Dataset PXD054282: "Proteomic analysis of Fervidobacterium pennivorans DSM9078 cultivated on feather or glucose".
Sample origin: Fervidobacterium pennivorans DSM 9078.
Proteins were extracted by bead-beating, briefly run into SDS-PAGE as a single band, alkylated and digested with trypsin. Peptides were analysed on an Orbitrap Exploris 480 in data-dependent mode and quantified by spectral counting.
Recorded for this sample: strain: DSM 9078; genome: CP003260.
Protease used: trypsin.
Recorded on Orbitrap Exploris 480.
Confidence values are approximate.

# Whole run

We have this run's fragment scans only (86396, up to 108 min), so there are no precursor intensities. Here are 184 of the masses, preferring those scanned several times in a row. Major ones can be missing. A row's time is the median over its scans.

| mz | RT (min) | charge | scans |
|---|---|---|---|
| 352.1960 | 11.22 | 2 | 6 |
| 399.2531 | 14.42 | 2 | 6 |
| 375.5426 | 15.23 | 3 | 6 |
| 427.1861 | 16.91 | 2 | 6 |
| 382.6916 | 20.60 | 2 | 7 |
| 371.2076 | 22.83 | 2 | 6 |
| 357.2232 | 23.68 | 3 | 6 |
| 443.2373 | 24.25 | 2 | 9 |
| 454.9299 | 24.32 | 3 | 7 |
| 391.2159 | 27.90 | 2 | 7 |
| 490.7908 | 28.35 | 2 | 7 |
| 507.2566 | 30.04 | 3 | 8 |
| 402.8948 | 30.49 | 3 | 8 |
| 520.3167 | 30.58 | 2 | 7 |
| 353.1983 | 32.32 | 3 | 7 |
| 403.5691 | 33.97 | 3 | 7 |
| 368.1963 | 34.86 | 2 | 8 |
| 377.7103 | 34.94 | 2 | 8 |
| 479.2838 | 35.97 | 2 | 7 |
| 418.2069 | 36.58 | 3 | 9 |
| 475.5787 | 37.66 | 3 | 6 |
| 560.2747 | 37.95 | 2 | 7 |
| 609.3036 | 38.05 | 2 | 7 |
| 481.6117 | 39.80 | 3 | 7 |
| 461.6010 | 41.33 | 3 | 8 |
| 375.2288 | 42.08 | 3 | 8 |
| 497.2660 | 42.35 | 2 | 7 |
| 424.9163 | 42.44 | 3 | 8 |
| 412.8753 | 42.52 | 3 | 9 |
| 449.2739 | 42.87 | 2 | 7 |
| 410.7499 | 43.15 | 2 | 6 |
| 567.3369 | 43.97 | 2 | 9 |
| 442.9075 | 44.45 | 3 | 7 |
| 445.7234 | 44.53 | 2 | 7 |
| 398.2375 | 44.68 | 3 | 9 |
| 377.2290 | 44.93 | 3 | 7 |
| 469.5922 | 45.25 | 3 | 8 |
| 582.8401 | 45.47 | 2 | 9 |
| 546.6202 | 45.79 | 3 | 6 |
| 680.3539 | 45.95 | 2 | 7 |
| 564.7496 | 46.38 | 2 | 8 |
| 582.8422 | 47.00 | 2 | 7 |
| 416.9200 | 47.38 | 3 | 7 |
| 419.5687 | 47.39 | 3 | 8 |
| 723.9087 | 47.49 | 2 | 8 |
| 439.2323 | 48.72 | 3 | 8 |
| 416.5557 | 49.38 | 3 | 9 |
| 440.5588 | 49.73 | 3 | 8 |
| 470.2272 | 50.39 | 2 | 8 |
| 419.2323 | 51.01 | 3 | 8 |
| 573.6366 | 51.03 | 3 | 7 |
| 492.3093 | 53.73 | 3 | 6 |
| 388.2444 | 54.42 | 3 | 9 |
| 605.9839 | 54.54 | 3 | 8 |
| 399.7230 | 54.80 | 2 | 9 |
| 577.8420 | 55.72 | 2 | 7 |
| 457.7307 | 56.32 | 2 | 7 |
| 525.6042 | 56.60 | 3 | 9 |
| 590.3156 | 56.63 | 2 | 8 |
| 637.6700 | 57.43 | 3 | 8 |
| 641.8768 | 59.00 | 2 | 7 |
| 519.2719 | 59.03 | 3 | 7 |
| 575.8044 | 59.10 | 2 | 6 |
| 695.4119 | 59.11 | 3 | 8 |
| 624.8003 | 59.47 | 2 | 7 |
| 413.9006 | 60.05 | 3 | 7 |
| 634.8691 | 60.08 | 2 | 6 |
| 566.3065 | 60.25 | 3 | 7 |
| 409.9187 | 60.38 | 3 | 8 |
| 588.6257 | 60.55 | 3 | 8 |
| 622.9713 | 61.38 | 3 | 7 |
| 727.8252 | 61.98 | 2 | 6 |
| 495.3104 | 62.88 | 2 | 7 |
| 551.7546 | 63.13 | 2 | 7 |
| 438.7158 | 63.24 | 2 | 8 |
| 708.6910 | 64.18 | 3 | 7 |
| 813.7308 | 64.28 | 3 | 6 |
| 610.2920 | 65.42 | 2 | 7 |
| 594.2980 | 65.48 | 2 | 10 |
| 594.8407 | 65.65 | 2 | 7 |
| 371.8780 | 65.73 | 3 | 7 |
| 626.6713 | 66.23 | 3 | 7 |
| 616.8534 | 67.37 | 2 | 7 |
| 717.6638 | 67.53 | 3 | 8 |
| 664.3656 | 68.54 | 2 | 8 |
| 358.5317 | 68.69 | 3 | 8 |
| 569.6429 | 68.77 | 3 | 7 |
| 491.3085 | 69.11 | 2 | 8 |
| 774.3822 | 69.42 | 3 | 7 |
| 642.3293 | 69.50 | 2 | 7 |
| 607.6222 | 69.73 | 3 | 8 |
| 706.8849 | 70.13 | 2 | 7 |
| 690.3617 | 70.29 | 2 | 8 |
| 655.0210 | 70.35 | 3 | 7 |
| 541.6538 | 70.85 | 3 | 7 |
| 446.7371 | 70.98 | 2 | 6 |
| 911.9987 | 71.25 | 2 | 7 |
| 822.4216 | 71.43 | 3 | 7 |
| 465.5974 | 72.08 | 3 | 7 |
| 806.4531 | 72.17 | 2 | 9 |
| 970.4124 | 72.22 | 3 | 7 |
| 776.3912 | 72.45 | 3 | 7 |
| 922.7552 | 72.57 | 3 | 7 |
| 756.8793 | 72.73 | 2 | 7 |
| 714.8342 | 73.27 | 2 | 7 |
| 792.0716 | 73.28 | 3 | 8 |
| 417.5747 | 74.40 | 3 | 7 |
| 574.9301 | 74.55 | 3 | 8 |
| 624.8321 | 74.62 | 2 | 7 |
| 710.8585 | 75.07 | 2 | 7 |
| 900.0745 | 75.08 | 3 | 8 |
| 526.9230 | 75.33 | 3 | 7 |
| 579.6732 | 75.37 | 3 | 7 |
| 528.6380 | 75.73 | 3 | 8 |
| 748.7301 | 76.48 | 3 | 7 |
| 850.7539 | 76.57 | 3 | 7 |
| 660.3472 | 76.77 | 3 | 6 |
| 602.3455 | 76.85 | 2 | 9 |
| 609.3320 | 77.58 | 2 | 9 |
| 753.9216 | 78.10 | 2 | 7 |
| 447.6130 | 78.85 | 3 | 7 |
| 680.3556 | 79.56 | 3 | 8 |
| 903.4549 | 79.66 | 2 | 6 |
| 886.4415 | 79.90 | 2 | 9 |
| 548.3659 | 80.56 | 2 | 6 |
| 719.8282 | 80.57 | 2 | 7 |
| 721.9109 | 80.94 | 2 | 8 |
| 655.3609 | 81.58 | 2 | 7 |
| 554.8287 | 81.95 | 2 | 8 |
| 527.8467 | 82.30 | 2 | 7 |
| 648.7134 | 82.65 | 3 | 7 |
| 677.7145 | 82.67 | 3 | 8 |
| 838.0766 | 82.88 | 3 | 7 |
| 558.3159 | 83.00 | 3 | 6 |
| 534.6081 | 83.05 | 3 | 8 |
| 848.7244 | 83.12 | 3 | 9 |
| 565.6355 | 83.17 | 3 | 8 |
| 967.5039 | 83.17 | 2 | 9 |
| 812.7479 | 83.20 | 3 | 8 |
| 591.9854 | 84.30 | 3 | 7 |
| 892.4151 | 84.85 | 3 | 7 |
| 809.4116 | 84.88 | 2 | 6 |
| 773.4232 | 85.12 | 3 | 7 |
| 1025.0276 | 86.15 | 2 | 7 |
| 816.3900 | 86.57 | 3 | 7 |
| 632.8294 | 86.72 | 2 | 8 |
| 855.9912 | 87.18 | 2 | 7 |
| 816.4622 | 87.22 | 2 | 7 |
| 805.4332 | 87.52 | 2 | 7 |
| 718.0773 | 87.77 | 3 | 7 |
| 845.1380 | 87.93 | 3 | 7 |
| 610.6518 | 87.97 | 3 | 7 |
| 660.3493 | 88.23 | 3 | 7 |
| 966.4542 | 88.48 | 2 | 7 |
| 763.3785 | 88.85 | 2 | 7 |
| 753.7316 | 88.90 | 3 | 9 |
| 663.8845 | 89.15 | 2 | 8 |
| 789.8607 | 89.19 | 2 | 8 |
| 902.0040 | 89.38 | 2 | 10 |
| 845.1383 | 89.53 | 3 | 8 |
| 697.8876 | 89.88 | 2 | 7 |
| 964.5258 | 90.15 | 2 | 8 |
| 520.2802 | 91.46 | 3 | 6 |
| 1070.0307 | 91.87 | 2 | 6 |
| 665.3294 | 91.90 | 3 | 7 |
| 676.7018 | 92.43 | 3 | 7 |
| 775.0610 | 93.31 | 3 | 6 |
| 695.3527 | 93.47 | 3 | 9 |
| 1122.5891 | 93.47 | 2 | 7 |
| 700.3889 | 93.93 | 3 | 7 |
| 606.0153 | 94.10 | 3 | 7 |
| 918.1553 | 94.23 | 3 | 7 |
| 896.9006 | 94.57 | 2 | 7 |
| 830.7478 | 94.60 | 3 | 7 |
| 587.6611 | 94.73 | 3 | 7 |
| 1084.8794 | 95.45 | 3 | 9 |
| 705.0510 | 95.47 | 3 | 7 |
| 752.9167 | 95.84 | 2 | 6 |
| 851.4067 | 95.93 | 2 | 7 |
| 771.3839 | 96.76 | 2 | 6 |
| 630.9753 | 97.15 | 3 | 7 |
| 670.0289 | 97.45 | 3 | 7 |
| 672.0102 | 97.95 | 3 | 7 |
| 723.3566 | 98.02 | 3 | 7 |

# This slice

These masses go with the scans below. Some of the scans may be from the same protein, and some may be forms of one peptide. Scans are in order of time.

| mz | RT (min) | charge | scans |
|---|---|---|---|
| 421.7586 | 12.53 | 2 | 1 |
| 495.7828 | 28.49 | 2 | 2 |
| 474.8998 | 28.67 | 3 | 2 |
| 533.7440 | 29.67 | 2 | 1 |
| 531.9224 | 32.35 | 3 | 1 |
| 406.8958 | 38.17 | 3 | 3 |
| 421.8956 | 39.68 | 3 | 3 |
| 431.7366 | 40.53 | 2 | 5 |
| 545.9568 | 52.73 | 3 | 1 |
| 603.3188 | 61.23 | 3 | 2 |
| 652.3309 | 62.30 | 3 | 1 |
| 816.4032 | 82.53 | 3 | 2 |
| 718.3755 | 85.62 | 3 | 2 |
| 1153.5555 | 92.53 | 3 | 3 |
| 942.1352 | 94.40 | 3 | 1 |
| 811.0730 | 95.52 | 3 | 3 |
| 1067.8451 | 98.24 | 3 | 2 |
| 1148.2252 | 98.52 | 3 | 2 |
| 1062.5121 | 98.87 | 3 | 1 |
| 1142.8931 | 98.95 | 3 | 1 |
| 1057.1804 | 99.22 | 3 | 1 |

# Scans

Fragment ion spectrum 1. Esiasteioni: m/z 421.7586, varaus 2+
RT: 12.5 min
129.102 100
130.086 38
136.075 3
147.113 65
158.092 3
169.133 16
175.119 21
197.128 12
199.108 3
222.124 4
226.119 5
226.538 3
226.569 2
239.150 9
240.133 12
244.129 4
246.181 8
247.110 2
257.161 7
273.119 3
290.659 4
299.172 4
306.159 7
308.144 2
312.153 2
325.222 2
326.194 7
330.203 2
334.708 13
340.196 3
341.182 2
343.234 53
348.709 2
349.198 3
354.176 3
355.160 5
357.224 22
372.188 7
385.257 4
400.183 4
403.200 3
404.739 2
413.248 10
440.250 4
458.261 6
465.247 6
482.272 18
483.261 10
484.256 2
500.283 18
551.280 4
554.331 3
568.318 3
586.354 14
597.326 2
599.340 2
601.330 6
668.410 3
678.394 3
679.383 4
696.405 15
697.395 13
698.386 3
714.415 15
Best match: KQKDPVK
Reliability: confident
Protein: ABC-type dipeptide transport system, periplasmic component (Ferpe_1462, H9UDD8)
Ions assigned: 129.102 y1-H2O, 130.086 y1-NH3, 147.113 y1, 169.133 internal PV-CO, 197.128 internal PV, 239.150 b2-H2O, 240.133 b2-NH3, 244.129 internal KD, 246.181 y2, 257.161 b2, 290.659 b5-NH3++, 299.172 b5++, 312.153 internal DPV, 325.222 y3-H2O, 340.196 b6-NH3++, 341.182 internal KDP, 343.234 y3, 348.709 b6++, 349.198 y6-NH3++, 372.188 internal QKD, 385.257 b3, 413.248 precursor-NH3++, 440.250 y4-H2O, 458.261 y4, 482.272 b4-H2O, 483.261 b4-NH3, 500.283 b4, 586.354 y5, 668.410 a6, 678.394 b6-H2O, 679.383 b6-NH3, 696.405 b6, 714.415 y6

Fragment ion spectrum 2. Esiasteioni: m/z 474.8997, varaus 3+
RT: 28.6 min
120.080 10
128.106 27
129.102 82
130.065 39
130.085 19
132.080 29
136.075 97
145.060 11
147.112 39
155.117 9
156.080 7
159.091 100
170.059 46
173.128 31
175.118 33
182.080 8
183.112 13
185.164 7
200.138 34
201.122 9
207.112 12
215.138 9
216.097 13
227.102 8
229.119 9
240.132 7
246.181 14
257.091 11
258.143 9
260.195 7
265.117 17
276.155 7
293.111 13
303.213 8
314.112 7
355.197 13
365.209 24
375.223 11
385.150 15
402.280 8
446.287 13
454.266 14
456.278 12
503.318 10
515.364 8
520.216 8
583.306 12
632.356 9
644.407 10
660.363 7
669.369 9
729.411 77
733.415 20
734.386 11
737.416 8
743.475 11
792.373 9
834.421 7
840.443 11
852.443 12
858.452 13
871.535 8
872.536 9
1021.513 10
Best match: WSGAYEPEKVEK
Reliability: confident
Protein: ABC-type dipeptide transport system, periplasmic component (Ferpe_1462, H9UDD8)
Ions assigned: 129.102 y1-H2O, 130.085 y1-NH3, 136.075 imm Y, 147.112 y1, 159.091 imm W, 216.097 internal SGA, 258.143 y2-H2O, 276.155 y2, 355.197 internal PEK, 365.209 y6++, 375.223 y3, 454.266 internal PEKV, 503.318 y4, 583.306 internal PEKVE, 632.356 y5, 729.411 y6, 840.443 y7-H2O, 858.452 y7, 1021.513 y8

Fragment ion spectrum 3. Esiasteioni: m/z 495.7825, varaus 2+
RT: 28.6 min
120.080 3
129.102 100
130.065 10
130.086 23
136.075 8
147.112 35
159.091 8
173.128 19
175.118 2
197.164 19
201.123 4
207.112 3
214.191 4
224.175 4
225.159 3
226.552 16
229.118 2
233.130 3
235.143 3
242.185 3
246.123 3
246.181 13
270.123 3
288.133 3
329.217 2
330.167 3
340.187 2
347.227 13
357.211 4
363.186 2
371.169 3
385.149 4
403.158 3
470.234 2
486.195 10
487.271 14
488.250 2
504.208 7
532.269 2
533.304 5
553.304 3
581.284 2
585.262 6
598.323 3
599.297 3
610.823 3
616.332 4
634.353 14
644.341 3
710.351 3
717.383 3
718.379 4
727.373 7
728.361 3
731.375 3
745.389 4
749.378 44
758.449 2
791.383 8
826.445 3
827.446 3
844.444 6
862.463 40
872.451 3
Best match: KIDTWTVK
Reliability: confident
Protein: ABC-type dipeptide transport system, periplasmic component (Ferpe_1462, H9UDD8)
Ions assigned: 129.102 y1-H2O, 130.086 y1-NH3, 147.112 y1, 159.091 imm W, 173.128 internal TV-CO, 201.123 internal TV, 214.191 a2, 224.175 b2-H2O, 225.159 b2-NH3, 229.118 internal ID, 242.185 b2, 246.181 y2, 270.123 internal TW-H2O, 288.133 internal TW, 329.217 a3, 330.167 internal IDT, 340.187 b3-NH3, 347.227 y3, 357.211 b3, 385.149 internal DTW-H2O, 403.158 internal DTW, 487.271 precursor-NH3++, 488.250 internal TWTV, 504.208 internal DTWT, 533.304 y4, 634.353 y5, 644.341 b5, 727.373 b6-H2O, 728.361 b6-NH3, 731.375 y6-H2O, 745.389 b6, 749.378 y6, 826.445 b7-H2O, 844.444 b7, 862.463 y7

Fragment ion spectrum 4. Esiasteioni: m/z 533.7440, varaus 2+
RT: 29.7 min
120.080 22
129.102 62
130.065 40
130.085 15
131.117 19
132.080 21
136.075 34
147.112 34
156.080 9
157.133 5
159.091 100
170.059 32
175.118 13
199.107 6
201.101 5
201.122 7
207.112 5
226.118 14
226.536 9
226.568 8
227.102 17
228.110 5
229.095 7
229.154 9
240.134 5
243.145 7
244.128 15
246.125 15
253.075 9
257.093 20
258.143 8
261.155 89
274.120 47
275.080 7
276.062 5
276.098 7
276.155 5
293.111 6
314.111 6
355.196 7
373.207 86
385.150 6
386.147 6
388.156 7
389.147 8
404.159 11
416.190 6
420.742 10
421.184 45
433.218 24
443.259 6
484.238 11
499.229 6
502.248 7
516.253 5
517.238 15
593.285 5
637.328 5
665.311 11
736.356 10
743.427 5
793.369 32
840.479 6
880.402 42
Against scan 2, the neutral mass is about 356.20 Da lighter. Recurring here: scan 2's y1 and y2. Moved by the same mass: scan 2's y6 to 373.207 (y3 here), y7 to 502.248 (y4 here), y8 to 665.311 (y5 here).
Best match: WSGAYEPEK
Reliability: confident
Protein: ABC-type dipeptide transport system, periplasmic component (Ferpe_1462, H9UDD8)
Ions assigned: 129.102 y1-H2O, 130.085 y1-NH3, 136.075 imm Y, 147.112 y1, 159.091 imm W, 199.107 internal EP-CO, 227.102 internal EP, 246.125 a2, 258.143 y2-H2O, 274.120 b2, 276.155 y2, 293.111 internal YE, 355.196 y3-H2O, 373.207 y3, 484.238 y4-H2O, 502.248 y4, 665.311 y5, 793.369 y7, 880.402 y8

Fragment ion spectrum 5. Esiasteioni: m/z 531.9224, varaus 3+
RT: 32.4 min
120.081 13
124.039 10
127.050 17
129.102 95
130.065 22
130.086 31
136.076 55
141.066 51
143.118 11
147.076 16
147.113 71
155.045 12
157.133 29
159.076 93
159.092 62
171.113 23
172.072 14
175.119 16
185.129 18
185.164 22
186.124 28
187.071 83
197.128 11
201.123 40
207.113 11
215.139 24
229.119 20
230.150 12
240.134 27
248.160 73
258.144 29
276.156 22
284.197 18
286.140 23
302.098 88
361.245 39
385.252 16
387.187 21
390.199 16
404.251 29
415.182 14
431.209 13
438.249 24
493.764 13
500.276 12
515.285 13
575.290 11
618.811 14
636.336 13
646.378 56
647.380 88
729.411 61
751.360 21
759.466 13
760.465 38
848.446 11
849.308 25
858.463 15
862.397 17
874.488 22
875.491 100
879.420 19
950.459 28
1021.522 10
Against scan 2, this peptide measures about 171.07 Da heavier. The peaks in common include that scan's y1, y2, y6, y7 and y8.
Best match: GNWSGAYEPEKVEK
Reliability: confident
Protein: ABC-type dipeptide transport system, periplasmic component (Ferpe_1462, H9UDD8)
Ions assigned: 129.102 y1-H2O, 130.086 y1-NH3, 136.076 imm Y, 147.113 y1, 155.045 b2-NH3, 159.092 imm W, 172.072 b2, 258.144 y2-H2O, 276.156 y2, 575.290 y10++, 618.811 y11++, 729.411 y6, 858.463 y7, 1021.522 y8

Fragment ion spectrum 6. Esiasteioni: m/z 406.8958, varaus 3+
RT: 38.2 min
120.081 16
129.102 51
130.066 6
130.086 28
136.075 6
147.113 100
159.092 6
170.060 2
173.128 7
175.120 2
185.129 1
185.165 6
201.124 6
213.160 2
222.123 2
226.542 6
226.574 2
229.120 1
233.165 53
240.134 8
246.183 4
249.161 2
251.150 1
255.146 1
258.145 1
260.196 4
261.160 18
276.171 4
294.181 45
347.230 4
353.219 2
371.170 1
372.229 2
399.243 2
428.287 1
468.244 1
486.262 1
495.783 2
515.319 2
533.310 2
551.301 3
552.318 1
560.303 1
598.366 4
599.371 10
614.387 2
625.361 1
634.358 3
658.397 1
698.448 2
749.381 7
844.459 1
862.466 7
Compared with scan 3, this peptide measures about 228.12 Da heavier. The peaks in common include that scan's y1, y2, y3, y4, y5, y6 and y7.
Best match: VEKIDTWTVK
Reliability: confident
Protein: ABC-type dipeptide transport system, periplasmic component (Ferpe_1462, H9UDD8)
Ions assigned: 129.102 y1-H2O, 130.086 y1-NH3, 147.113 y1, 159.092 imm W, 201.124 a2, 229.120 b2, 246.183 y2, 347.230 y3, 495.783 y8++, 533.310 y4, 551.301 y9-H2O++, 560.303 y9++, 634.358 y5, 749.381 y6, 844.459 y7-H2O, 862.466 y7

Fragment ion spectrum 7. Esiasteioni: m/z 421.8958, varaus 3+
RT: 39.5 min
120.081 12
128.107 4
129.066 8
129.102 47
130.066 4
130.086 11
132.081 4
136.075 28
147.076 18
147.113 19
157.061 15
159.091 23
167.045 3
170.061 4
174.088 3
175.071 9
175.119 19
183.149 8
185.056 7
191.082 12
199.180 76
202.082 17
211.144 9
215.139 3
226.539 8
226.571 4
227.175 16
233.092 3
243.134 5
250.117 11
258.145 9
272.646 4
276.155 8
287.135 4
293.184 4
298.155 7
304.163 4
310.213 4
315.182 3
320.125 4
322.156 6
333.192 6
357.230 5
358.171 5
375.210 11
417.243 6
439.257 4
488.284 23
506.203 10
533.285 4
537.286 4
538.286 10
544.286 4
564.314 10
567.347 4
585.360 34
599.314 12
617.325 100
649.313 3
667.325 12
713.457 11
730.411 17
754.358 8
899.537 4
Best match: SNYWKPIVEK
Reliability: confident
Protein: ABC-type dipeptide transport system, periplasmic component (Ferpe_1462, H9UDD8)
Ions assigned: 129.102 y1-H2O, 130.066 y2-NH3++, 130.086 y1-NH3, 136.075 imm Y, 147.113 y1, 159.091 imm W, 174.088 a2, 185.056 b2-NH3, 202.082 b2, 258.145 y2-H2O, 276.155 y2, 293.184 y5++, 310.213 internal PIV, 357.230 y6++, 439.257 internal PIVE, 567.347 y5-H2O, 585.360 y5, 713.457 y6, 899.537 y7

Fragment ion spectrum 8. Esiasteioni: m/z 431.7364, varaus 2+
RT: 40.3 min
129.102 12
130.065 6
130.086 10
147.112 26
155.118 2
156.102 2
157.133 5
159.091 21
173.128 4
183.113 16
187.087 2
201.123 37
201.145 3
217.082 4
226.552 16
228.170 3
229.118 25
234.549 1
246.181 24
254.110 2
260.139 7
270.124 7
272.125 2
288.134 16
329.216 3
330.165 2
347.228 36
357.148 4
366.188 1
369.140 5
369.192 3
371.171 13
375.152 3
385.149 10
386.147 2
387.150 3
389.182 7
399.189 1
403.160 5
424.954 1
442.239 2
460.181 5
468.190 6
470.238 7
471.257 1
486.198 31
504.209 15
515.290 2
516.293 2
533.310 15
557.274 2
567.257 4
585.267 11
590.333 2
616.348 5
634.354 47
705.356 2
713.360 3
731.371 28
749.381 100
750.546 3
Against scan 3, the neutral mass is about 128.09 Da lighter. Recurring here: scan 3's y1, y2, y3, y4, y5 and y6. Shifted by that mass: that scan's b3 to 229.118 (b2 here).
Best match: IDTWTVK
Reliability: confident
Protein: ABC-type dipeptide transport system, periplasmic component (Ferpe_1462, H9UDD8)
Ions assigned: 129.102 y1-H2O, 130.086 y1-NH3, 147.112 y1, 159.091 imm W, 201.123 a2, 217.082 internal DT, 228.170 y2-H2O, 229.118 b2, 246.181 y2, 260.139 internal TW-CO, 270.124 internal TW-H2O, 288.134 internal TW, 329.216 y3-H2O, 330.165 b3, 347.228 y3, 366.188 y6-H2O++, 371.171 internal TWT-H2O, 385.149 internal DTW-H2O, 389.182 internal TWT, 403.160 internal DTW, 504.209 internal DTWT, 533.310 y4, 616.348 y5-H2O, 634.354 y5, 731.371 y6-H2O, 749.381 y6

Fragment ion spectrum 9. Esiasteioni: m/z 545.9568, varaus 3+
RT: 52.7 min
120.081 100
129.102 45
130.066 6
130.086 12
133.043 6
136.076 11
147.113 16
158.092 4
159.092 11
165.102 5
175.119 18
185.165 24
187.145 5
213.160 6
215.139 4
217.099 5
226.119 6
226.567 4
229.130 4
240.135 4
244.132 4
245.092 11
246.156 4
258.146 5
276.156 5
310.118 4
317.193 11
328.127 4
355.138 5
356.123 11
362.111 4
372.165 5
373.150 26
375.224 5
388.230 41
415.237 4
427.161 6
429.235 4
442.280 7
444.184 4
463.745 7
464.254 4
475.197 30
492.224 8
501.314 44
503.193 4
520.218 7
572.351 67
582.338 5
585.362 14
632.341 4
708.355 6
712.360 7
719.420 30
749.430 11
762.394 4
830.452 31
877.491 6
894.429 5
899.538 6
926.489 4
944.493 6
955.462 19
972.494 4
Against scan 7, this peptide measures about 372.18 Da heavier. The peaks in common include scan 7's y1, y2, y5 and y7.
Best match: IVC(cam)SNYWKPIVEK
Reliability: confident
Protein: ABC-type dipeptide transport system, periplasmic component (Ferpe_1462, H9UDD8)
Ions assigned: 129.102 y1-H2O, 130.086 y1-NH3, 133.043 imm C(cam), 136.076 imm Y, 147.113 y1, 159.092 imm W, 185.165 a2, 213.160 b2, 258.146 y2-H2O, 276.156 y2, 375.224 y3, 585.362 y5, 632.341 y10++, 712.360 y11++, 899.538 y7

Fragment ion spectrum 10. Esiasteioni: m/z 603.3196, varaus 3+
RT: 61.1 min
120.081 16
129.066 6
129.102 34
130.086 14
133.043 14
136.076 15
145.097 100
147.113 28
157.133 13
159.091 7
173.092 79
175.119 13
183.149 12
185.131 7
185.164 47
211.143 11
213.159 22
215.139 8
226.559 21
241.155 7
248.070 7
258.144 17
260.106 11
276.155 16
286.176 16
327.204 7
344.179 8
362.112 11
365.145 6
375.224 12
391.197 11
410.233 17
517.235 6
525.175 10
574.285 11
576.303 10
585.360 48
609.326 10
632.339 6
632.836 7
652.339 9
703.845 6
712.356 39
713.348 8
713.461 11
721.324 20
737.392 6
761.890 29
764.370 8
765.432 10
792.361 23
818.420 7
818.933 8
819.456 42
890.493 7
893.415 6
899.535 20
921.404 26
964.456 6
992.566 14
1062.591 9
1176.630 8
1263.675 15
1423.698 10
Compared with scan 9, this peptide measures about 172.09 Da heavier. Shared peaks include that scan's y1, y2, y3, y5, y7, y10++ and y11++.
Best match: TAIVC(cam)SNYWKPIVEK
Reliability: confident
Protein: ABC-type dipeptide transport system, periplasmic component (Ferpe_1462, H9UDD8)
Ions assigned: 129.102 y1-H2O, 130.086 y1-NH3, 133.043 imm C(cam), 136.076 imm Y, 145.097 a2, 147.113 y1, 159.091 imm W, 173.092 b2, 183.149 internal PI-CO, 185.164 internal IV-CO, 211.143 internal PI, 213.159 internal IV, 248.070 internal C(cam)S, 258.144 y2-H2O, 260.106 internal VC(cam), 276.155 y2, 286.176 b3, 362.112 internal C(cam)SN, 365.145 internal SNY, 375.224 y3, 525.175 internal C(cam)SNY, 585.360 y5, 632.339 y10++, 632.836 y10++ isotope, 703.845 y11-NH3++, 712.356 y11++, 713.461 y6, 761.890 y12++, 899.535 y7, 1062.591 y8, 1176.630 y9, 1263.675 y10, 1423.698 y11

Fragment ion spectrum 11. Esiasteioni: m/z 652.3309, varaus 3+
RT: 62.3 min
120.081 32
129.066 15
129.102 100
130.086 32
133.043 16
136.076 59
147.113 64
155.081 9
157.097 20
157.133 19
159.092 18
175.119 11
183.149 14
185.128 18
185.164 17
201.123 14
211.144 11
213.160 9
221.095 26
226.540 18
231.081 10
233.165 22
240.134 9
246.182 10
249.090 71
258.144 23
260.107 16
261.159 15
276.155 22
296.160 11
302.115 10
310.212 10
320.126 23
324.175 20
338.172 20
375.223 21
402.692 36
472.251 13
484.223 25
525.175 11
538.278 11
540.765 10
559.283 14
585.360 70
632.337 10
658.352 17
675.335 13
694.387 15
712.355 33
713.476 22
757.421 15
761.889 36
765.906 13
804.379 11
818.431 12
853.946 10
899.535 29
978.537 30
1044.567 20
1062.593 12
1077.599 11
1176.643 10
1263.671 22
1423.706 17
Relative to scan 10, the neutral mass is about 147.03 Da heavier. Recurring here: scan 10's y7, y8, y9, y10, y10++, y11, y11++ and y12++. Moved by the same mass: that scan's b2 to 320.126 (b3 here).
Best match: M(ox)TAIVC(cam)SNYWKPIVEK
Reliability: confident
Protein: ABC-type dipeptide transport system, periplasmic component (Ferpe_1462, H9UDD8)
Ions assigned: 129.102 y1-H2O, 130.086 y1-NH3, 133.043 imm C(cam), 136.076 imm Y, 147.113 y1, 157.133 internal AI-CO, 159.092 imm W, 183.149 internal PI-CO, 185.128 internal AI, 185.164 internal IV-CO, 211.144 internal PI, 213.160 internal IV, 221.095 a2, 231.081 b2-H2O, 249.090 b2, 258.144 y2-H2O, 260.107 internal VC(cam), 276.155 y2, 302.115 b3-H2O, 310.212 internal PIV, 320.126 b3, 375.223 y3, 525.175 internal C(cam)SNY, 585.360 y5, 632.337 y10++, 712.355 y11++, 761.889 y12++, 818.431 y13++, 853.946 y14++, 899.535 y7, 1062.593 y8, 1176.643 y9, 1263.671 y10, 1423.706 y11

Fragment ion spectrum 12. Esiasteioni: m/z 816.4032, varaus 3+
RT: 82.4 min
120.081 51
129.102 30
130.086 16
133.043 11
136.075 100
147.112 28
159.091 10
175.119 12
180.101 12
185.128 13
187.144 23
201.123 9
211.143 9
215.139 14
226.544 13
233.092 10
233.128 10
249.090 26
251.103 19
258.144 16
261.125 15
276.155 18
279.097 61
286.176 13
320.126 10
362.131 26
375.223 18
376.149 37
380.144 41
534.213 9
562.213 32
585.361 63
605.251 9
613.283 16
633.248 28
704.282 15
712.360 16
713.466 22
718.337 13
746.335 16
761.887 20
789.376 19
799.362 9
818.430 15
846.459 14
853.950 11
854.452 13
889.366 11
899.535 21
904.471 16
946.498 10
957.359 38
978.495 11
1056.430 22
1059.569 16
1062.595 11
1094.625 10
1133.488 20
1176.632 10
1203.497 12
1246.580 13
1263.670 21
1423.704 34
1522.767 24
Relative to scan 11, the neutral mass is about 492.22 Da heavier. Recurring here: that scan's y8, y9, y10, y11, y11++, y12++, y13++ and y14++.
Best match: YDTLM(ox)TAIVC(cam)SNYWKPIVEK
Reliability: confident
Protein: ABC-type dipeptide transport system, periplasmic component (Ferpe_1462, H9UDD8)
Ions assigned: 129.102 y1-H2O, 130.086 y1-NH3, 133.043 imm C(cam), 136.075 imm Y, 147.112 y1, 159.091 imm W, 185.128 internal AI, 187.144 internal TL-CO, 211.143 internal PI, 215.139 internal TL, 249.090 internal M(ox)T, 251.103 a2, 258.144 y2-H2O, 261.125 internal LM(ox), 276.155 y2, 279.097 b2, 286.176 internal TAI, 320.126 internal M(ox)TA, 362.131 b3-H2O, 375.223 y3, 380.144 b3, 585.361 y5, 712.360 y11++, 761.887 y12++, 818.430 y13++, 853.950 y14++, 854.452 y14++ isotope, 899.535 y7, 904.471 y15++, 1062.595 y8, 1176.632 y9, 1263.670 y10, 1423.704 y11, 1522.767 y12

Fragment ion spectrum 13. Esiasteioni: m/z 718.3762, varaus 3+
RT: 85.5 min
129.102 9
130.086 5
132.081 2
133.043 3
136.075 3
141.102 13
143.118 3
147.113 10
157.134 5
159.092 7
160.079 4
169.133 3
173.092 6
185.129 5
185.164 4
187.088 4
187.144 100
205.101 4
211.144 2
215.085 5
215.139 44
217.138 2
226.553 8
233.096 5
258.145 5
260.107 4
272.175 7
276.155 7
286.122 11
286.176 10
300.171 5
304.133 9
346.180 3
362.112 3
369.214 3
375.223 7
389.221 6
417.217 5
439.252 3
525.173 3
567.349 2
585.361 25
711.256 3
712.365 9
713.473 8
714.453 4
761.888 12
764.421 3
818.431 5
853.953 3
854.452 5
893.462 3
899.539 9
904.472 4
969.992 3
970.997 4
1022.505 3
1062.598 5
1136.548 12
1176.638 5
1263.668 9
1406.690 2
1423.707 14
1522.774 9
Against scan 10, this peptide measures about 345.17 Da heavier. Shared peaks include scan 10's y5, y7, y8, y9, y10, y11, y11++ and y12++.
Best match: TLMTAIVC(cam)SNYWKPIVEK
Reliability: confident
Protein: ABC-type dipeptide transport system, periplasmic component (Ferpe_1462, H9UDD8)
Ions assigned: 129.102 y1-H2O, 130.086 y1-NH3, 133.043 imm C(cam), 136.075 imm Y, 147.113 y1, 157.134 internal AI-CO, 159.092 imm W, 173.092 internal TA, 185.129 internal AI, 187.144 a2, 205.101 internal MT-CO, 211.144 internal PI, 215.085 internal MT-H2O, 215.139 b2, 233.096 internal MT, 258.145 y2-H2O, 260.107 internal VC(cam), 276.155 y2, 286.122 internal MTA-H2O, 286.176 internal TAI, 304.133 internal MTA, 346.180 b3, 362.112 internal C(cam)SN, 375.223 y3, 417.217 internal LMTA, 439.252 internal PIVE, 525.173 internal C(cam)SNY, 567.349 y5-H2O, 585.361 y5, 712.365 y11++, 761.888 y12++, 818.431 y13++, 853.953 y14++, 854.452 y14++ isotope, 899.539 y7, 904.472 y15++, 969.992 y16++, 1062.598 y8, 1176.638 y9, 1263.668 y10, 1406.690 y11-NH3, 1423.707 y11, 1522.774 y12

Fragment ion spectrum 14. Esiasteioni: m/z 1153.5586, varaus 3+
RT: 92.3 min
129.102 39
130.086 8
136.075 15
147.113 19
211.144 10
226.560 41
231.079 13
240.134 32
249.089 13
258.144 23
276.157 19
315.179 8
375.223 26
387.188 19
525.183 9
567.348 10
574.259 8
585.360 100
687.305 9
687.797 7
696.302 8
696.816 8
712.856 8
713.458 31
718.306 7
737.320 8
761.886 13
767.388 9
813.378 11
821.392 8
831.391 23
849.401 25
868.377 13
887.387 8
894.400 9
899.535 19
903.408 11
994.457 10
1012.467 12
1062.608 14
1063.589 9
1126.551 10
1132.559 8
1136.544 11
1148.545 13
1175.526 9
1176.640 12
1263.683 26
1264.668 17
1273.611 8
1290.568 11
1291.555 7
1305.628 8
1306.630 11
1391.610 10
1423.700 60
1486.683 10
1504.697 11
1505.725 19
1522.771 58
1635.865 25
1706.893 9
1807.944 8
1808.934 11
Against scan 12, this peptide measures about 1011.47 Da heavier. The peaks in common include scan 12's y5, y7, y8, y9, y10, y11, y12 and y12++. Moved by the same mass: scan 12's b2 to 1290.568 (b10 here), b3 to 1391.610 (b11 here).
Best match: EKETM(ox)TIYYDTLM(ox)TAIVC(cam)SNYWKPIVEK
Reliability: confident
Protein: ABC-type dipeptide transport system, periplasmic component (Ferpe_1462, H9UDD8)
Ions assigned: 129.102 y1-H2O, 130.086 y1-NH3, 136.075 imm Y, 147.113 y1, 211.144 internal PI, 231.079 internal TM(ox)-H2O, 240.134 b2-H2O, 249.089 internal TM(ox), 258.144 b2, 276.157 y2, 315.179 internal WK, 375.223 y3, 387.188 b3, 567.348 y5-H2O, 585.360 y5, 687.305 b11-H2O++, 687.797 b11-NH3++, 696.302 b11++, 713.458 y6, 718.306 b6-H2O, 761.886 y12++, 831.391 b7-H2O, 849.401 b7, 868.377 b14-NH3++, 899.535 y7, 903.408 b15-H2O++, 994.457 b8-H2O, 1012.467 b8, 1062.608 y8, 1175.526 b9, 1176.640 y9, 1263.683 y10, 1290.568 b10, 1305.628 y21++, 1391.610 b11, 1423.700 y11, 1486.683 b12-H2O, 1504.697 b12, 1505.725 y12-NH3, 1522.771 y12, 1635.865 y13, 1706.893 y14, 1807.944 y15, 1808.934 y15 isotope

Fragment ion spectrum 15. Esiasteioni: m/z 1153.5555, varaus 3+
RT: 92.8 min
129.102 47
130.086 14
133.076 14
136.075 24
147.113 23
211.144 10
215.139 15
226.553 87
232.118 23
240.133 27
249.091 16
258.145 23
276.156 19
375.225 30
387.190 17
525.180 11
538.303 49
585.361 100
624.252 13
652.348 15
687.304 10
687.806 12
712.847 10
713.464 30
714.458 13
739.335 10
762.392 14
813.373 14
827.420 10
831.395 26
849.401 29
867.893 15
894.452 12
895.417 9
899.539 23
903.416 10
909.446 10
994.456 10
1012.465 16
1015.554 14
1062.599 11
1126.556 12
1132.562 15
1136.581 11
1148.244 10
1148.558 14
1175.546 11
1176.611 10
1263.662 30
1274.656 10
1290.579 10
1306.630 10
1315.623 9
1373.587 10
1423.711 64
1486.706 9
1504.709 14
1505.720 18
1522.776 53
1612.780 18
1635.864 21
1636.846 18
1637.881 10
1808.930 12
The same precursor as scan 14 and at about the same time. Shared peaks include scan 14's y5, y6, y7, y8, y10, y11, y12 and y13.
Best match: EKETM(ox)TIYYDTLM(ox)TAIVC(cam)SNYWKPIVEK
Reliability: confident
Protein: ABC-type dipeptide transport system, periplasmic component (Ferpe_1462, H9UDD8)
Ions assigned: 129.102 y1-H2O, 130.086 y1-NH3, 136.075 imm Y, 147.113 y1, 211.144 internal PI, 215.139 internal TI, 240.133 b2-H2O, 249.091 internal TM(ox), 258.145 b2, 276.156 y2, 375.225 y3, 387.190 b3, 525.180 internal C(cam)SNY, 585.361 y5, 687.304 b11-H2O++, 687.806 b11-H2O++ isotope, 713.464 y6, 831.395 b7-H2O, 849.401 b7, 867.893 b14-H2O++, 899.539 y7, 903.416 b15-H2O++, 994.456 b8-H2O, 1012.465 b8, 1062.599 y8, 1175.546 b9, 1263.662 y10, 1290.579 b10, 1373.587 b22++, 1423.711 y11, 1486.706 b12-H2O, 1504.709 b12, 1505.720 y12-NH3, 1522.776 y12, 1635.864 y13

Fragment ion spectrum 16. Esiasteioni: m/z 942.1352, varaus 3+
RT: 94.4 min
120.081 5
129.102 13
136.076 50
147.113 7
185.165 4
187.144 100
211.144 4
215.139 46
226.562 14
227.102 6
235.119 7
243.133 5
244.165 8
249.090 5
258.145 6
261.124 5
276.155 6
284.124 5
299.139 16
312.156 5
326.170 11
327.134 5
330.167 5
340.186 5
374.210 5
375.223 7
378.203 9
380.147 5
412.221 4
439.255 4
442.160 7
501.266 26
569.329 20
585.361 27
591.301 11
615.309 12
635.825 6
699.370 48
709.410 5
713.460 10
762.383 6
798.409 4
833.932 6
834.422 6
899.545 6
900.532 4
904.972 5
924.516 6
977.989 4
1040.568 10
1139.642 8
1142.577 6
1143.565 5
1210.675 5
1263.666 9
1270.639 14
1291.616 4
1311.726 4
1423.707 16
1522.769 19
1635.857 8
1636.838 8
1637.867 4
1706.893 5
Against scan 12, this peptide measures about 377.20 Da heavier. The peaks in common include scan 12's y1, y2, y3, y5, y7, y10, y11 and y12.
Best match: TIYYDTLM(ox)TAIVC(cam)SNYWKPIVEK
Reliability: confident
Protein: ABC-type dipeptide transport system, periplasmic component (Ferpe_1462, H9UDD8)
Ions assigned: 129.102 y1-H2O, 136.076 imm Y, 147.113 y1, 187.144 a2, 211.144 internal PI, 215.139 b2, 249.090 internal M(ox)T, 258.145 y2-H2O, 276.155 y2, 299.139 internal YY-CO, 312.156 internal DTL-H2O, 327.134 internal YY, 330.167 internal DTL, 375.223 y3, 378.203 b3, 380.147 internal YDT, 439.255 internal PIVE, 442.160 internal YYD, 585.361 y5, 713.460 y6, 899.545 y7, 977.989 y16++, 1142.577 y19++, 1263.666 y10, 1423.707 y11, 1522.769 y12, 1635.857 y13, 1706.893 y14

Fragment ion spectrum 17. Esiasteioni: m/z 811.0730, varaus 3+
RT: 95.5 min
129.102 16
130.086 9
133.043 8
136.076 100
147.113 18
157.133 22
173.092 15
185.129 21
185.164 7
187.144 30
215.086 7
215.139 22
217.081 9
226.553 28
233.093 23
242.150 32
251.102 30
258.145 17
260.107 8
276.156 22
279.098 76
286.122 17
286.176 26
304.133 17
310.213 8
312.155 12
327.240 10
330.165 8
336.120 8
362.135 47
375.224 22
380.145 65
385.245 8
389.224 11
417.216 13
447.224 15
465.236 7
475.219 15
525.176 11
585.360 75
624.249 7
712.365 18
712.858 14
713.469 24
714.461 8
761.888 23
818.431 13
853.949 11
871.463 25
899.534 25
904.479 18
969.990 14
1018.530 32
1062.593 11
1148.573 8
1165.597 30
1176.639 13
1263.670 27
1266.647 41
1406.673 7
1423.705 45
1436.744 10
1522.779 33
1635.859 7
Relative to scan 12, the neutral mass is about 15.99 Da lighter. Shared peaks include that scan's y9, y10, y11, y12, y12++, y13++, y14++ and y15++.
Best match: YDTLMTAIVC(cam)SNYWKPIVEK
Reliability: confident
Protein: ABC-type dipeptide transport system, periplasmic component (Ferpe_1462, H9UDD8)
Ions assigned: 129.102 y1-H2O, 130.086 y1-NH3, 133.043 imm C(cam), 136.076 imm Y, 147.113 y1, 157.133 internal AI-CO, 173.092 internal TA, 185.129 internal AI, 187.144 internal TL-CO, 215.139 internal TL, 217.081 internal DT, 251.102 a2, 258.145 y2-H2O, 260.107 internal VC(cam), 276.156 y2, 279.098 b2, 286.122 internal MTA-H2O, 286.176 internal TAI, 304.133 internal MTA, 310.213 internal PIV, 312.155 internal DTL-H2O, 330.165 internal DTL, 362.135 b3-H2O, 375.224 y3, 380.145 b3, 385.245 internal TAIV, 417.216 internal LMTA, 447.224 internal TLMT, 475.219 b4-H2O, 525.176 internal C(cam)SNY, 585.360 y5, 761.888 y12++, 818.431 y13++, 853.949 y14++, 899.534 y7, 904.479 y15++, 969.990 y16++, 1062.593 y8, 1176.639 y9, 1263.670 y10, 1406.673 y11-NH3, 1423.705 y11, 1522.779 y12, 1635.859 y13

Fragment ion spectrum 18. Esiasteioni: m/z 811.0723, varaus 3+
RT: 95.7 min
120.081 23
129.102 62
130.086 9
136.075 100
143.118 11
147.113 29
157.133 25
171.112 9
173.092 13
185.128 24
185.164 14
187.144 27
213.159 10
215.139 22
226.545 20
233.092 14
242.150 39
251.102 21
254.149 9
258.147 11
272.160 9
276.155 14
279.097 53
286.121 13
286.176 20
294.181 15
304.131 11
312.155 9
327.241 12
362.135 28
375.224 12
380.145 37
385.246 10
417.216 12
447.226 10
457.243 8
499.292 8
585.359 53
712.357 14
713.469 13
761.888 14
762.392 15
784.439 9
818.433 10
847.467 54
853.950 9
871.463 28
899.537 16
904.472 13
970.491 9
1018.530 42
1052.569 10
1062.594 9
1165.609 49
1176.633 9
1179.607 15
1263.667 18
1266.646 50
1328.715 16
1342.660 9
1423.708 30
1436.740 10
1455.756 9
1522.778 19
Same precursor as scan 17 and at about the same time. The peaks in common include that scan's y9, y10, y11, y12, y12++, y13++, y14++ and y15++.
Best match: YDTLMTAIVC(cam)SNYWKPIVEK
Reliability: confident
Protein: ABC-type dipeptide transport system, periplasmic component (Ferpe_1462, H9UDD8)
Ions assigned: 129.102 y1-H2O, 130.086 y1-NH3, 136.075 imm Y, 147.113 y1, 157.133 internal AI-CO, 173.092 internal TA, 185.128 internal AI, 185.164 internal IV-CO, 187.144 internal TL-CO, 213.159 internal IV, 215.139 internal TL, 251.102 a2, 258.147 y2-H2O, 276.155 y2, 279.097 b2, 286.121 internal MTA-H2O, 286.176 internal TAI, 304.131 internal MTA, 362.135 b3-H2O, 375.224 y3, 380.145 b3, 385.246 internal TAIV, 417.216 internal LMTA, 447.226 internal TLMT, 585.359 y5, 712.357 y11++, 761.888 y12++, 762.392 y12++ isotope, 818.433 y13++, 853.950 y14++, 899.537 y7, 904.472 y15++, 1062.594 y8, 1176.633 y9, 1263.667 y10, 1423.708 y11, 1522.778 y12

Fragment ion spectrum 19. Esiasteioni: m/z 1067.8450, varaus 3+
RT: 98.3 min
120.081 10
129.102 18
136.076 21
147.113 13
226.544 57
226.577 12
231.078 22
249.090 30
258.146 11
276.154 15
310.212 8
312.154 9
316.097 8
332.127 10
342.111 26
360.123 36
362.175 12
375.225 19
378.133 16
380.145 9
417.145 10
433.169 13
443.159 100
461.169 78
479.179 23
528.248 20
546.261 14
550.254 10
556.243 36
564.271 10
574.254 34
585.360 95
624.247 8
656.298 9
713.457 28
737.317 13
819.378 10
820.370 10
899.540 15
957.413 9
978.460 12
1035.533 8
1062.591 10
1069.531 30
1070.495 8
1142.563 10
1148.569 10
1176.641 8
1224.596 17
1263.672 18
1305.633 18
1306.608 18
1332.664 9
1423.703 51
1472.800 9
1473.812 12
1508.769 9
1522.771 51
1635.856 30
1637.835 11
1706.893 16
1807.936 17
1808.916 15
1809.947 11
Compared with scan 15, the neutral mass is about 257.13 Da lighter. The peaks in common include scan 15's y5, y6, y7, y8, y10, y11, y12 and y13.
Best match: ETM(ox)TIYYDTLM(ox)TAIVC(cam)SNYWKPIVEK
Reliability: confident
Protein: ABC-type dipeptide transport system, periplasmic component (Ferpe_1462, H9UDD8)
Ions assigned: 129.102 y1-H2O, 136.076 imm Y, 147.113 y1, 231.078 internal TM(ox)-H2O, 249.090 internal TM(ox), 258.146 y2-H2O, 276.154 y2, 310.212 internal PIV, 360.123 b3-H2O, 362.175 internal M(ox)TI, 375.225 y3, 378.133 b3, 380.145 internal YDT, 461.169 b4-H2O, 479.179 b4, 574.254 b5-H2O, 585.360 y5, 713.457 y6, 737.317 b6-H2O, 899.540 y7, 1062.591 y8, 1142.563 y19++, 1176.641 y9, 1263.672 y10, 1305.633 y21++, 1423.703 y11, 1522.771 y12, 1635.856 y13, 1706.893 y14, 1807.936 y15

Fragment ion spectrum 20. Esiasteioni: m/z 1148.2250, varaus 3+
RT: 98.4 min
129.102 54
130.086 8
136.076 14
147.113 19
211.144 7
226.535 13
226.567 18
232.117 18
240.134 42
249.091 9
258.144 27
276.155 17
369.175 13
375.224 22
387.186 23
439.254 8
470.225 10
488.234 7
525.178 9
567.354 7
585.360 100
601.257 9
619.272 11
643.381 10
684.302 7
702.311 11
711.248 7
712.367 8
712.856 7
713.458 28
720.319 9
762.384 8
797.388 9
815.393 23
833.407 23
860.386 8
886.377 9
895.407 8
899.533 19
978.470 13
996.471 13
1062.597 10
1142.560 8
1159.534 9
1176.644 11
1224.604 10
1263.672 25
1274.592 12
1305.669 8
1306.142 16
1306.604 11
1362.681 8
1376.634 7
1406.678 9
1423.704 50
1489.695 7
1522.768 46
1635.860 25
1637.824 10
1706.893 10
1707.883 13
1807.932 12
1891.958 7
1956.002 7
Against scan 15, the neutral mass is about 15.99 Da lighter. Recurring here: scan 15's y5, y6, y7, y8, y10, y11, y12 and y13. Moved by the same mass: scan 15's b7 to 833.407, b8 to 996.471, b9 to 1159.534.
Best match: EKETMTIYYDTLM(ox)TAIVC(cam)SNYWKPIVEK
Reliability: confident
Protein: ABC-type dipeptide transport system, periplasmic component (Ferpe_1462, H9UDD8)
Ions assigned: 129.102 y1-H2O, 130.086 y1-NH3, 136.076 imm Y, 147.113 y1, 211.144 internal PI, 240.134 b2-H2O, 249.091 internal M(ox)T, 258.144 b2, 276.155 y2, 369.175 b3-H2O, 375.224 y3, 387.186 b3, 439.254 internal PIVE, 470.225 b4-H2O, 488.234 b4, 525.178 internal C(cam)SNY, 567.354 y5-H2O, 585.360 y5, 619.272 b5, 702.311 b6-H2O, 713.458 y6, 720.319 b6, 815.393 b7-H2O, 833.407 b7, 860.386 b14-NH3++, 895.407 b15-H2O++, 899.533 y7, 996.471 b8, 1062.597 y8, 1142.560 y19++, 1159.534 b9, 1176.644 y9, 1263.672 y10, 1406.678 y11-NH3, 1423.704 y11, 1522.768 y12, 1635.860 y13, 1706.893 y14, 1707.883 y14 isotope, 1807.932 y15

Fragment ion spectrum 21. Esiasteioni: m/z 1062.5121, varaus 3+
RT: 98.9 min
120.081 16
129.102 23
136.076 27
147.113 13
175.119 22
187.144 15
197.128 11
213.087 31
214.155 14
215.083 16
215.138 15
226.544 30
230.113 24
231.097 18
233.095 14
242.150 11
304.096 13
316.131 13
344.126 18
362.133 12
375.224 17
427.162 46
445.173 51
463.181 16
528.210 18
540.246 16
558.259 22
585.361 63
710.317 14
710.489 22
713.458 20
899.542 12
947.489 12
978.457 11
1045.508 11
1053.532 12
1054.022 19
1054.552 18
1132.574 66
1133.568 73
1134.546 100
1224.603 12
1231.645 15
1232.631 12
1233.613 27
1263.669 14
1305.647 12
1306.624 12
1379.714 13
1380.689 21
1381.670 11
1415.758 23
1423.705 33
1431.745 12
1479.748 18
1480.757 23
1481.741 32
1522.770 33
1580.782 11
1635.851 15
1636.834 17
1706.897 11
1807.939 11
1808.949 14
Relative to scan 19, the neutral mass is about 16.00 Da lighter. Shared peaks include that scan's y7, y10, y11, y12, y13, y14, y15 and y21++. Shifted by that mass: scan 19's b3 to 362.133, b4 to 463.181.
Best match: ETMTIYYDTLM(ox)TAIVC(cam)SNYWKPIVEK
Reliability: confident
Protein: ABC-type dipeptide transport system, periplasmic component (Ferpe_1462, H9UDD8)
Ions assigned: 129.102 y1-H2O, 136.076 imm Y, 147.113 y1, 213.087 b2-H2O, 231.097 b2, 344.126 b3-H2O, 362.133 b3, 375.224 y3, 445.173 b4-H2O, 463.181 b4, 558.259 b5-H2O, 585.361 y5, 713.458 y6, 899.542 y7, 1133.568 y19-H2O++, 1263.669 y10, 1305.647 y21++, 1423.705 y11, 1522.770 y12, 1635.851 y13, 1706.897 y14, 1807.939 y15, 1808.949 y15 isotope

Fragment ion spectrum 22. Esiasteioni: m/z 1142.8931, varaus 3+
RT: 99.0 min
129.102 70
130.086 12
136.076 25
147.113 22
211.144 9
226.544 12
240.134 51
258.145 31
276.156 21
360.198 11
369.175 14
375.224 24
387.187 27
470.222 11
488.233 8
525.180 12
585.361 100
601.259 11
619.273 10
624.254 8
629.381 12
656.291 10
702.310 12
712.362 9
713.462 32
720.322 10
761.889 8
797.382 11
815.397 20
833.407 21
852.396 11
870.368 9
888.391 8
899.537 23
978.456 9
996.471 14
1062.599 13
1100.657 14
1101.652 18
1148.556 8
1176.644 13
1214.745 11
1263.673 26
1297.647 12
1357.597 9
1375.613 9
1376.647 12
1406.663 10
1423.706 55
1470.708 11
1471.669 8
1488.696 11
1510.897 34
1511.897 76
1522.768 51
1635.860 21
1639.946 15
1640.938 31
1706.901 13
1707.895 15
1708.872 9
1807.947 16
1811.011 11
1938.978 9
Relative to scan 20, the neutral mass is about 16.00 Da lighter. The peaks in common include that scan's y8, y9, y10, y11, y12, y13, y14 and y15.
Best match: EKETMTIYYDTLMTAIVC(cam)SNYWKPIVEK
Reliability: confident
Protein: ABC-type dipeptide transport system, periplasmic component (Ferpe_1462, H9UDD8)
Ions assigned: 129.102 y1-H2O, 130.086 y1-NH3, 136.076 imm Y, 147.113 y1, 211.144 internal PI, 240.134 b2-H2O, 258.145 b2, 276.156 y2, 369.175 b3-H2O, 375.224 y3, 387.187 b3, 470.222 b4-H2O, 488.233 b4, 525.180 internal C(cam)SNY, 585.361 y5, 601.259 b5-H2O, 619.273 b5, 702.310 b6-H2O, 712.362 y11++, 713.462 y6, 720.322 b6, 761.889 y12++, 815.397 b7-H2O, 833.407 b7, 899.537 y7, 978.456 b8-H2O, 996.471 b8, 1062.599 y8, 1176.644 y9, 1263.673 y10, 1297.647 y21++, 1357.597 b22++, 1375.613 b11, 1406.663 y11-NH3, 1423.706 y11, 1471.669 b12-NH3, 1488.696 b12, 1522.768 y12, 1635.860 y13, 1706.901 y14, 1707.895 y14 isotope, 1807.947 y15, 1938.978 y16

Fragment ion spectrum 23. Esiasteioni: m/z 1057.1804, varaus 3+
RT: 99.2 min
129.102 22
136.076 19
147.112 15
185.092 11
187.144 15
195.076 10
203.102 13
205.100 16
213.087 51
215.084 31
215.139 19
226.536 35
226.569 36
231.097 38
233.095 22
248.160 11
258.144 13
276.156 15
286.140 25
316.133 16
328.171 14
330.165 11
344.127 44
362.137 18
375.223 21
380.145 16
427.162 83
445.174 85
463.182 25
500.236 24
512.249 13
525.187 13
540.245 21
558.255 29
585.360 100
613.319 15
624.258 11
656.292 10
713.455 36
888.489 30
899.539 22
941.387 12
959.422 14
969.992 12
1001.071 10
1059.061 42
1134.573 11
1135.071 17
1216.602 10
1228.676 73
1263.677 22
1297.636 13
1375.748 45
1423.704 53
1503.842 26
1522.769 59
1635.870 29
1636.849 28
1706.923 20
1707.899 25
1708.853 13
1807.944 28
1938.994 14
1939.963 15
Relative to scan 21, this peptide measures about 16.00 Da lighter. The peaks in common include that scan's y5, y6, y7, y10, y11, y12, y13 and y15. Shifted by that mass, divided by the ion's charge: scan 21's y21++ to 1297.636.
Best match: ETMTIYYDTLMTAIVC(cam)SNYWKPIVEK
Reliability: confident
Protein: ABC-type dipeptide transport system, periplasmic component (Ferpe_1462, H9UDD8)
Ions assigned: 129.102 y1-H2O, 136.076 imm Y, 147.112 y1, 187.144 internal TI-CO, 203.102 a2, 205.100 internal TM-CO, 213.087 b2-H2O, 215.084 internal TM-H2O, 215.139 internal TI, 231.097 b2, 233.095 internal TM, 258.144 y2-H2O, 276.156 y2, 330.165 internal DTL, 344.127 b3-H2O, 362.137 b3, 375.223 y3, 380.145 internal YDT, 445.174 b4-H2O, 463.182 b4, 558.255 b5-H2O, 585.360 y5, 713.455 y6, 899.539 y7, 969.992 y16++, 1134.573 y19++, 1135.071 y19++ isotope, 1263.677 y10, 1297.636 y21++, 1423.704 y11, 1522.769 y12, 1635.870 y13, 1807.944 y15, 1938.994 y16

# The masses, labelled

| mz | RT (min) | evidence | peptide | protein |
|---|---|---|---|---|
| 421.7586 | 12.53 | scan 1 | KQKDPVK | ABC-type dipeptide transport system, periplasmic component (H9UDD8) |
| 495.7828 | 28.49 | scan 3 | KIDTWTVK | ABC-type dipeptide transport system, periplasmic component (H9UDD8) |
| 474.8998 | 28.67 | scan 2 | WSGAYEPEKVEK | ABC-type dipeptide transport system, periplasmic component (H9UDD8) |
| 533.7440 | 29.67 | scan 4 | WSGAYEPEK | ABC-type dipeptide transport system, periplasmic component (H9UDD8) |
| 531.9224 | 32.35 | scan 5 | GNWSGAYEPEKVEK | ABC-type dipeptide transport system, periplasmic component (H9UDD8) |
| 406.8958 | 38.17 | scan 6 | VEKIDTWTVK | ABC-type dipeptide transport system, periplasmic component (H9UDD8) |
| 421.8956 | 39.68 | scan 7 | SNYWKPIVEK | ABC-type dipeptide transport system, periplasmic component (H9UDD8) |
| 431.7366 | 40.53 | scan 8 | IDTWTVK | ABC-type dipeptide transport system, periplasmic component (H9UDD8) |
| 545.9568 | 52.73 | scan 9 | IVC(cam)SNYWKPIVEK | ABC-type dipeptide transport system, periplasmic component (H9UDD8) |
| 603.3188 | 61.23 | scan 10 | TAIVC(cam)SNYWKPIVEK | ABC-type dipeptide transport system, periplasmic component (H9UDD8) |
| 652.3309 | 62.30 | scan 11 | M(ox)TAIVC(cam)SNYWKPIVEK | ABC-type dipeptide transport system, periplasmic component (H9UDD8) |
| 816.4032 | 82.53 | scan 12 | YDTLM(ox)TAIVC(cam)SNYWKPIVEK | ABC-type dipeptide transport system, periplasmic component (H9UDD8) |
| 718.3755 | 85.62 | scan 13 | TLMTAIVC(cam)SNYWKPIVEK | ABC-type dipeptide transport system, periplasmic component (H9UDD8) |
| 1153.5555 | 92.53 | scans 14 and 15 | EKETM(ox)TIYYDTLM(ox)TAIVC(cam)SNYWKPIVEK | ABC-type dipeptide transport system, periplasmic component (H9UDD8) |
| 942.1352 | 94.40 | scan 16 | TIYYDTLM(ox)TAIVC(cam)SNYWKPIVEK | ABC-type dipeptide transport system, periplasmic component (H9UDD8) |
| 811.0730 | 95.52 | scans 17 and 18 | YDTLMTAIVC(cam)SNYWKPIVEK | ABC-type dipeptide transport system, periplasmic component (H9UDD8) |
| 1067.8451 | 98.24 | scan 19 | ETM(ox)TIYYDTLM(ox)TAIVC(cam)SNYWKPIVEK | ABC-type dipeptide transport system, periplasmic component (H9UDD8) |
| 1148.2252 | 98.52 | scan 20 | EKETMTIYYDTLM(ox)TAIVC(cam)SNYWKPIVEK | ABC-type dipeptide transport system, periplasmic component (H9UDD8) |
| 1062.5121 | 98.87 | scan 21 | ETMTIYYDTLM(ox)TAIVC(cam)SNYWKPIVEK | ABC-type dipeptide transport system, periplasmic component (H9UDD8) |
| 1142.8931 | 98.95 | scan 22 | EKETMTIYYDTLMTAIVC(cam)SNYWKPIVEK | ABC-type dipeptide transport system, periplasmic component (H9UDD8) |
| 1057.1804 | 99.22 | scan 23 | ETMTIYYDTLMTAIVC(cam)SNYWKPIVEK | ABC-type dipeptide transport system, periplasmic component (H9UDD8) |

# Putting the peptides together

- Scans 1, 2, 3, 4, 5, 6, 7, 8, 9, 10, 11, 12, 13, 14, 15, 16, 17, 18, 19, 20, 21, 22 and 23: 16 peptides of ABC-type dipeptide transport system, periplasmic component (Ferpe_1462, H9UDD8). These scans cover residues 122-142, 147-174 and 177-183 of its 604 residues.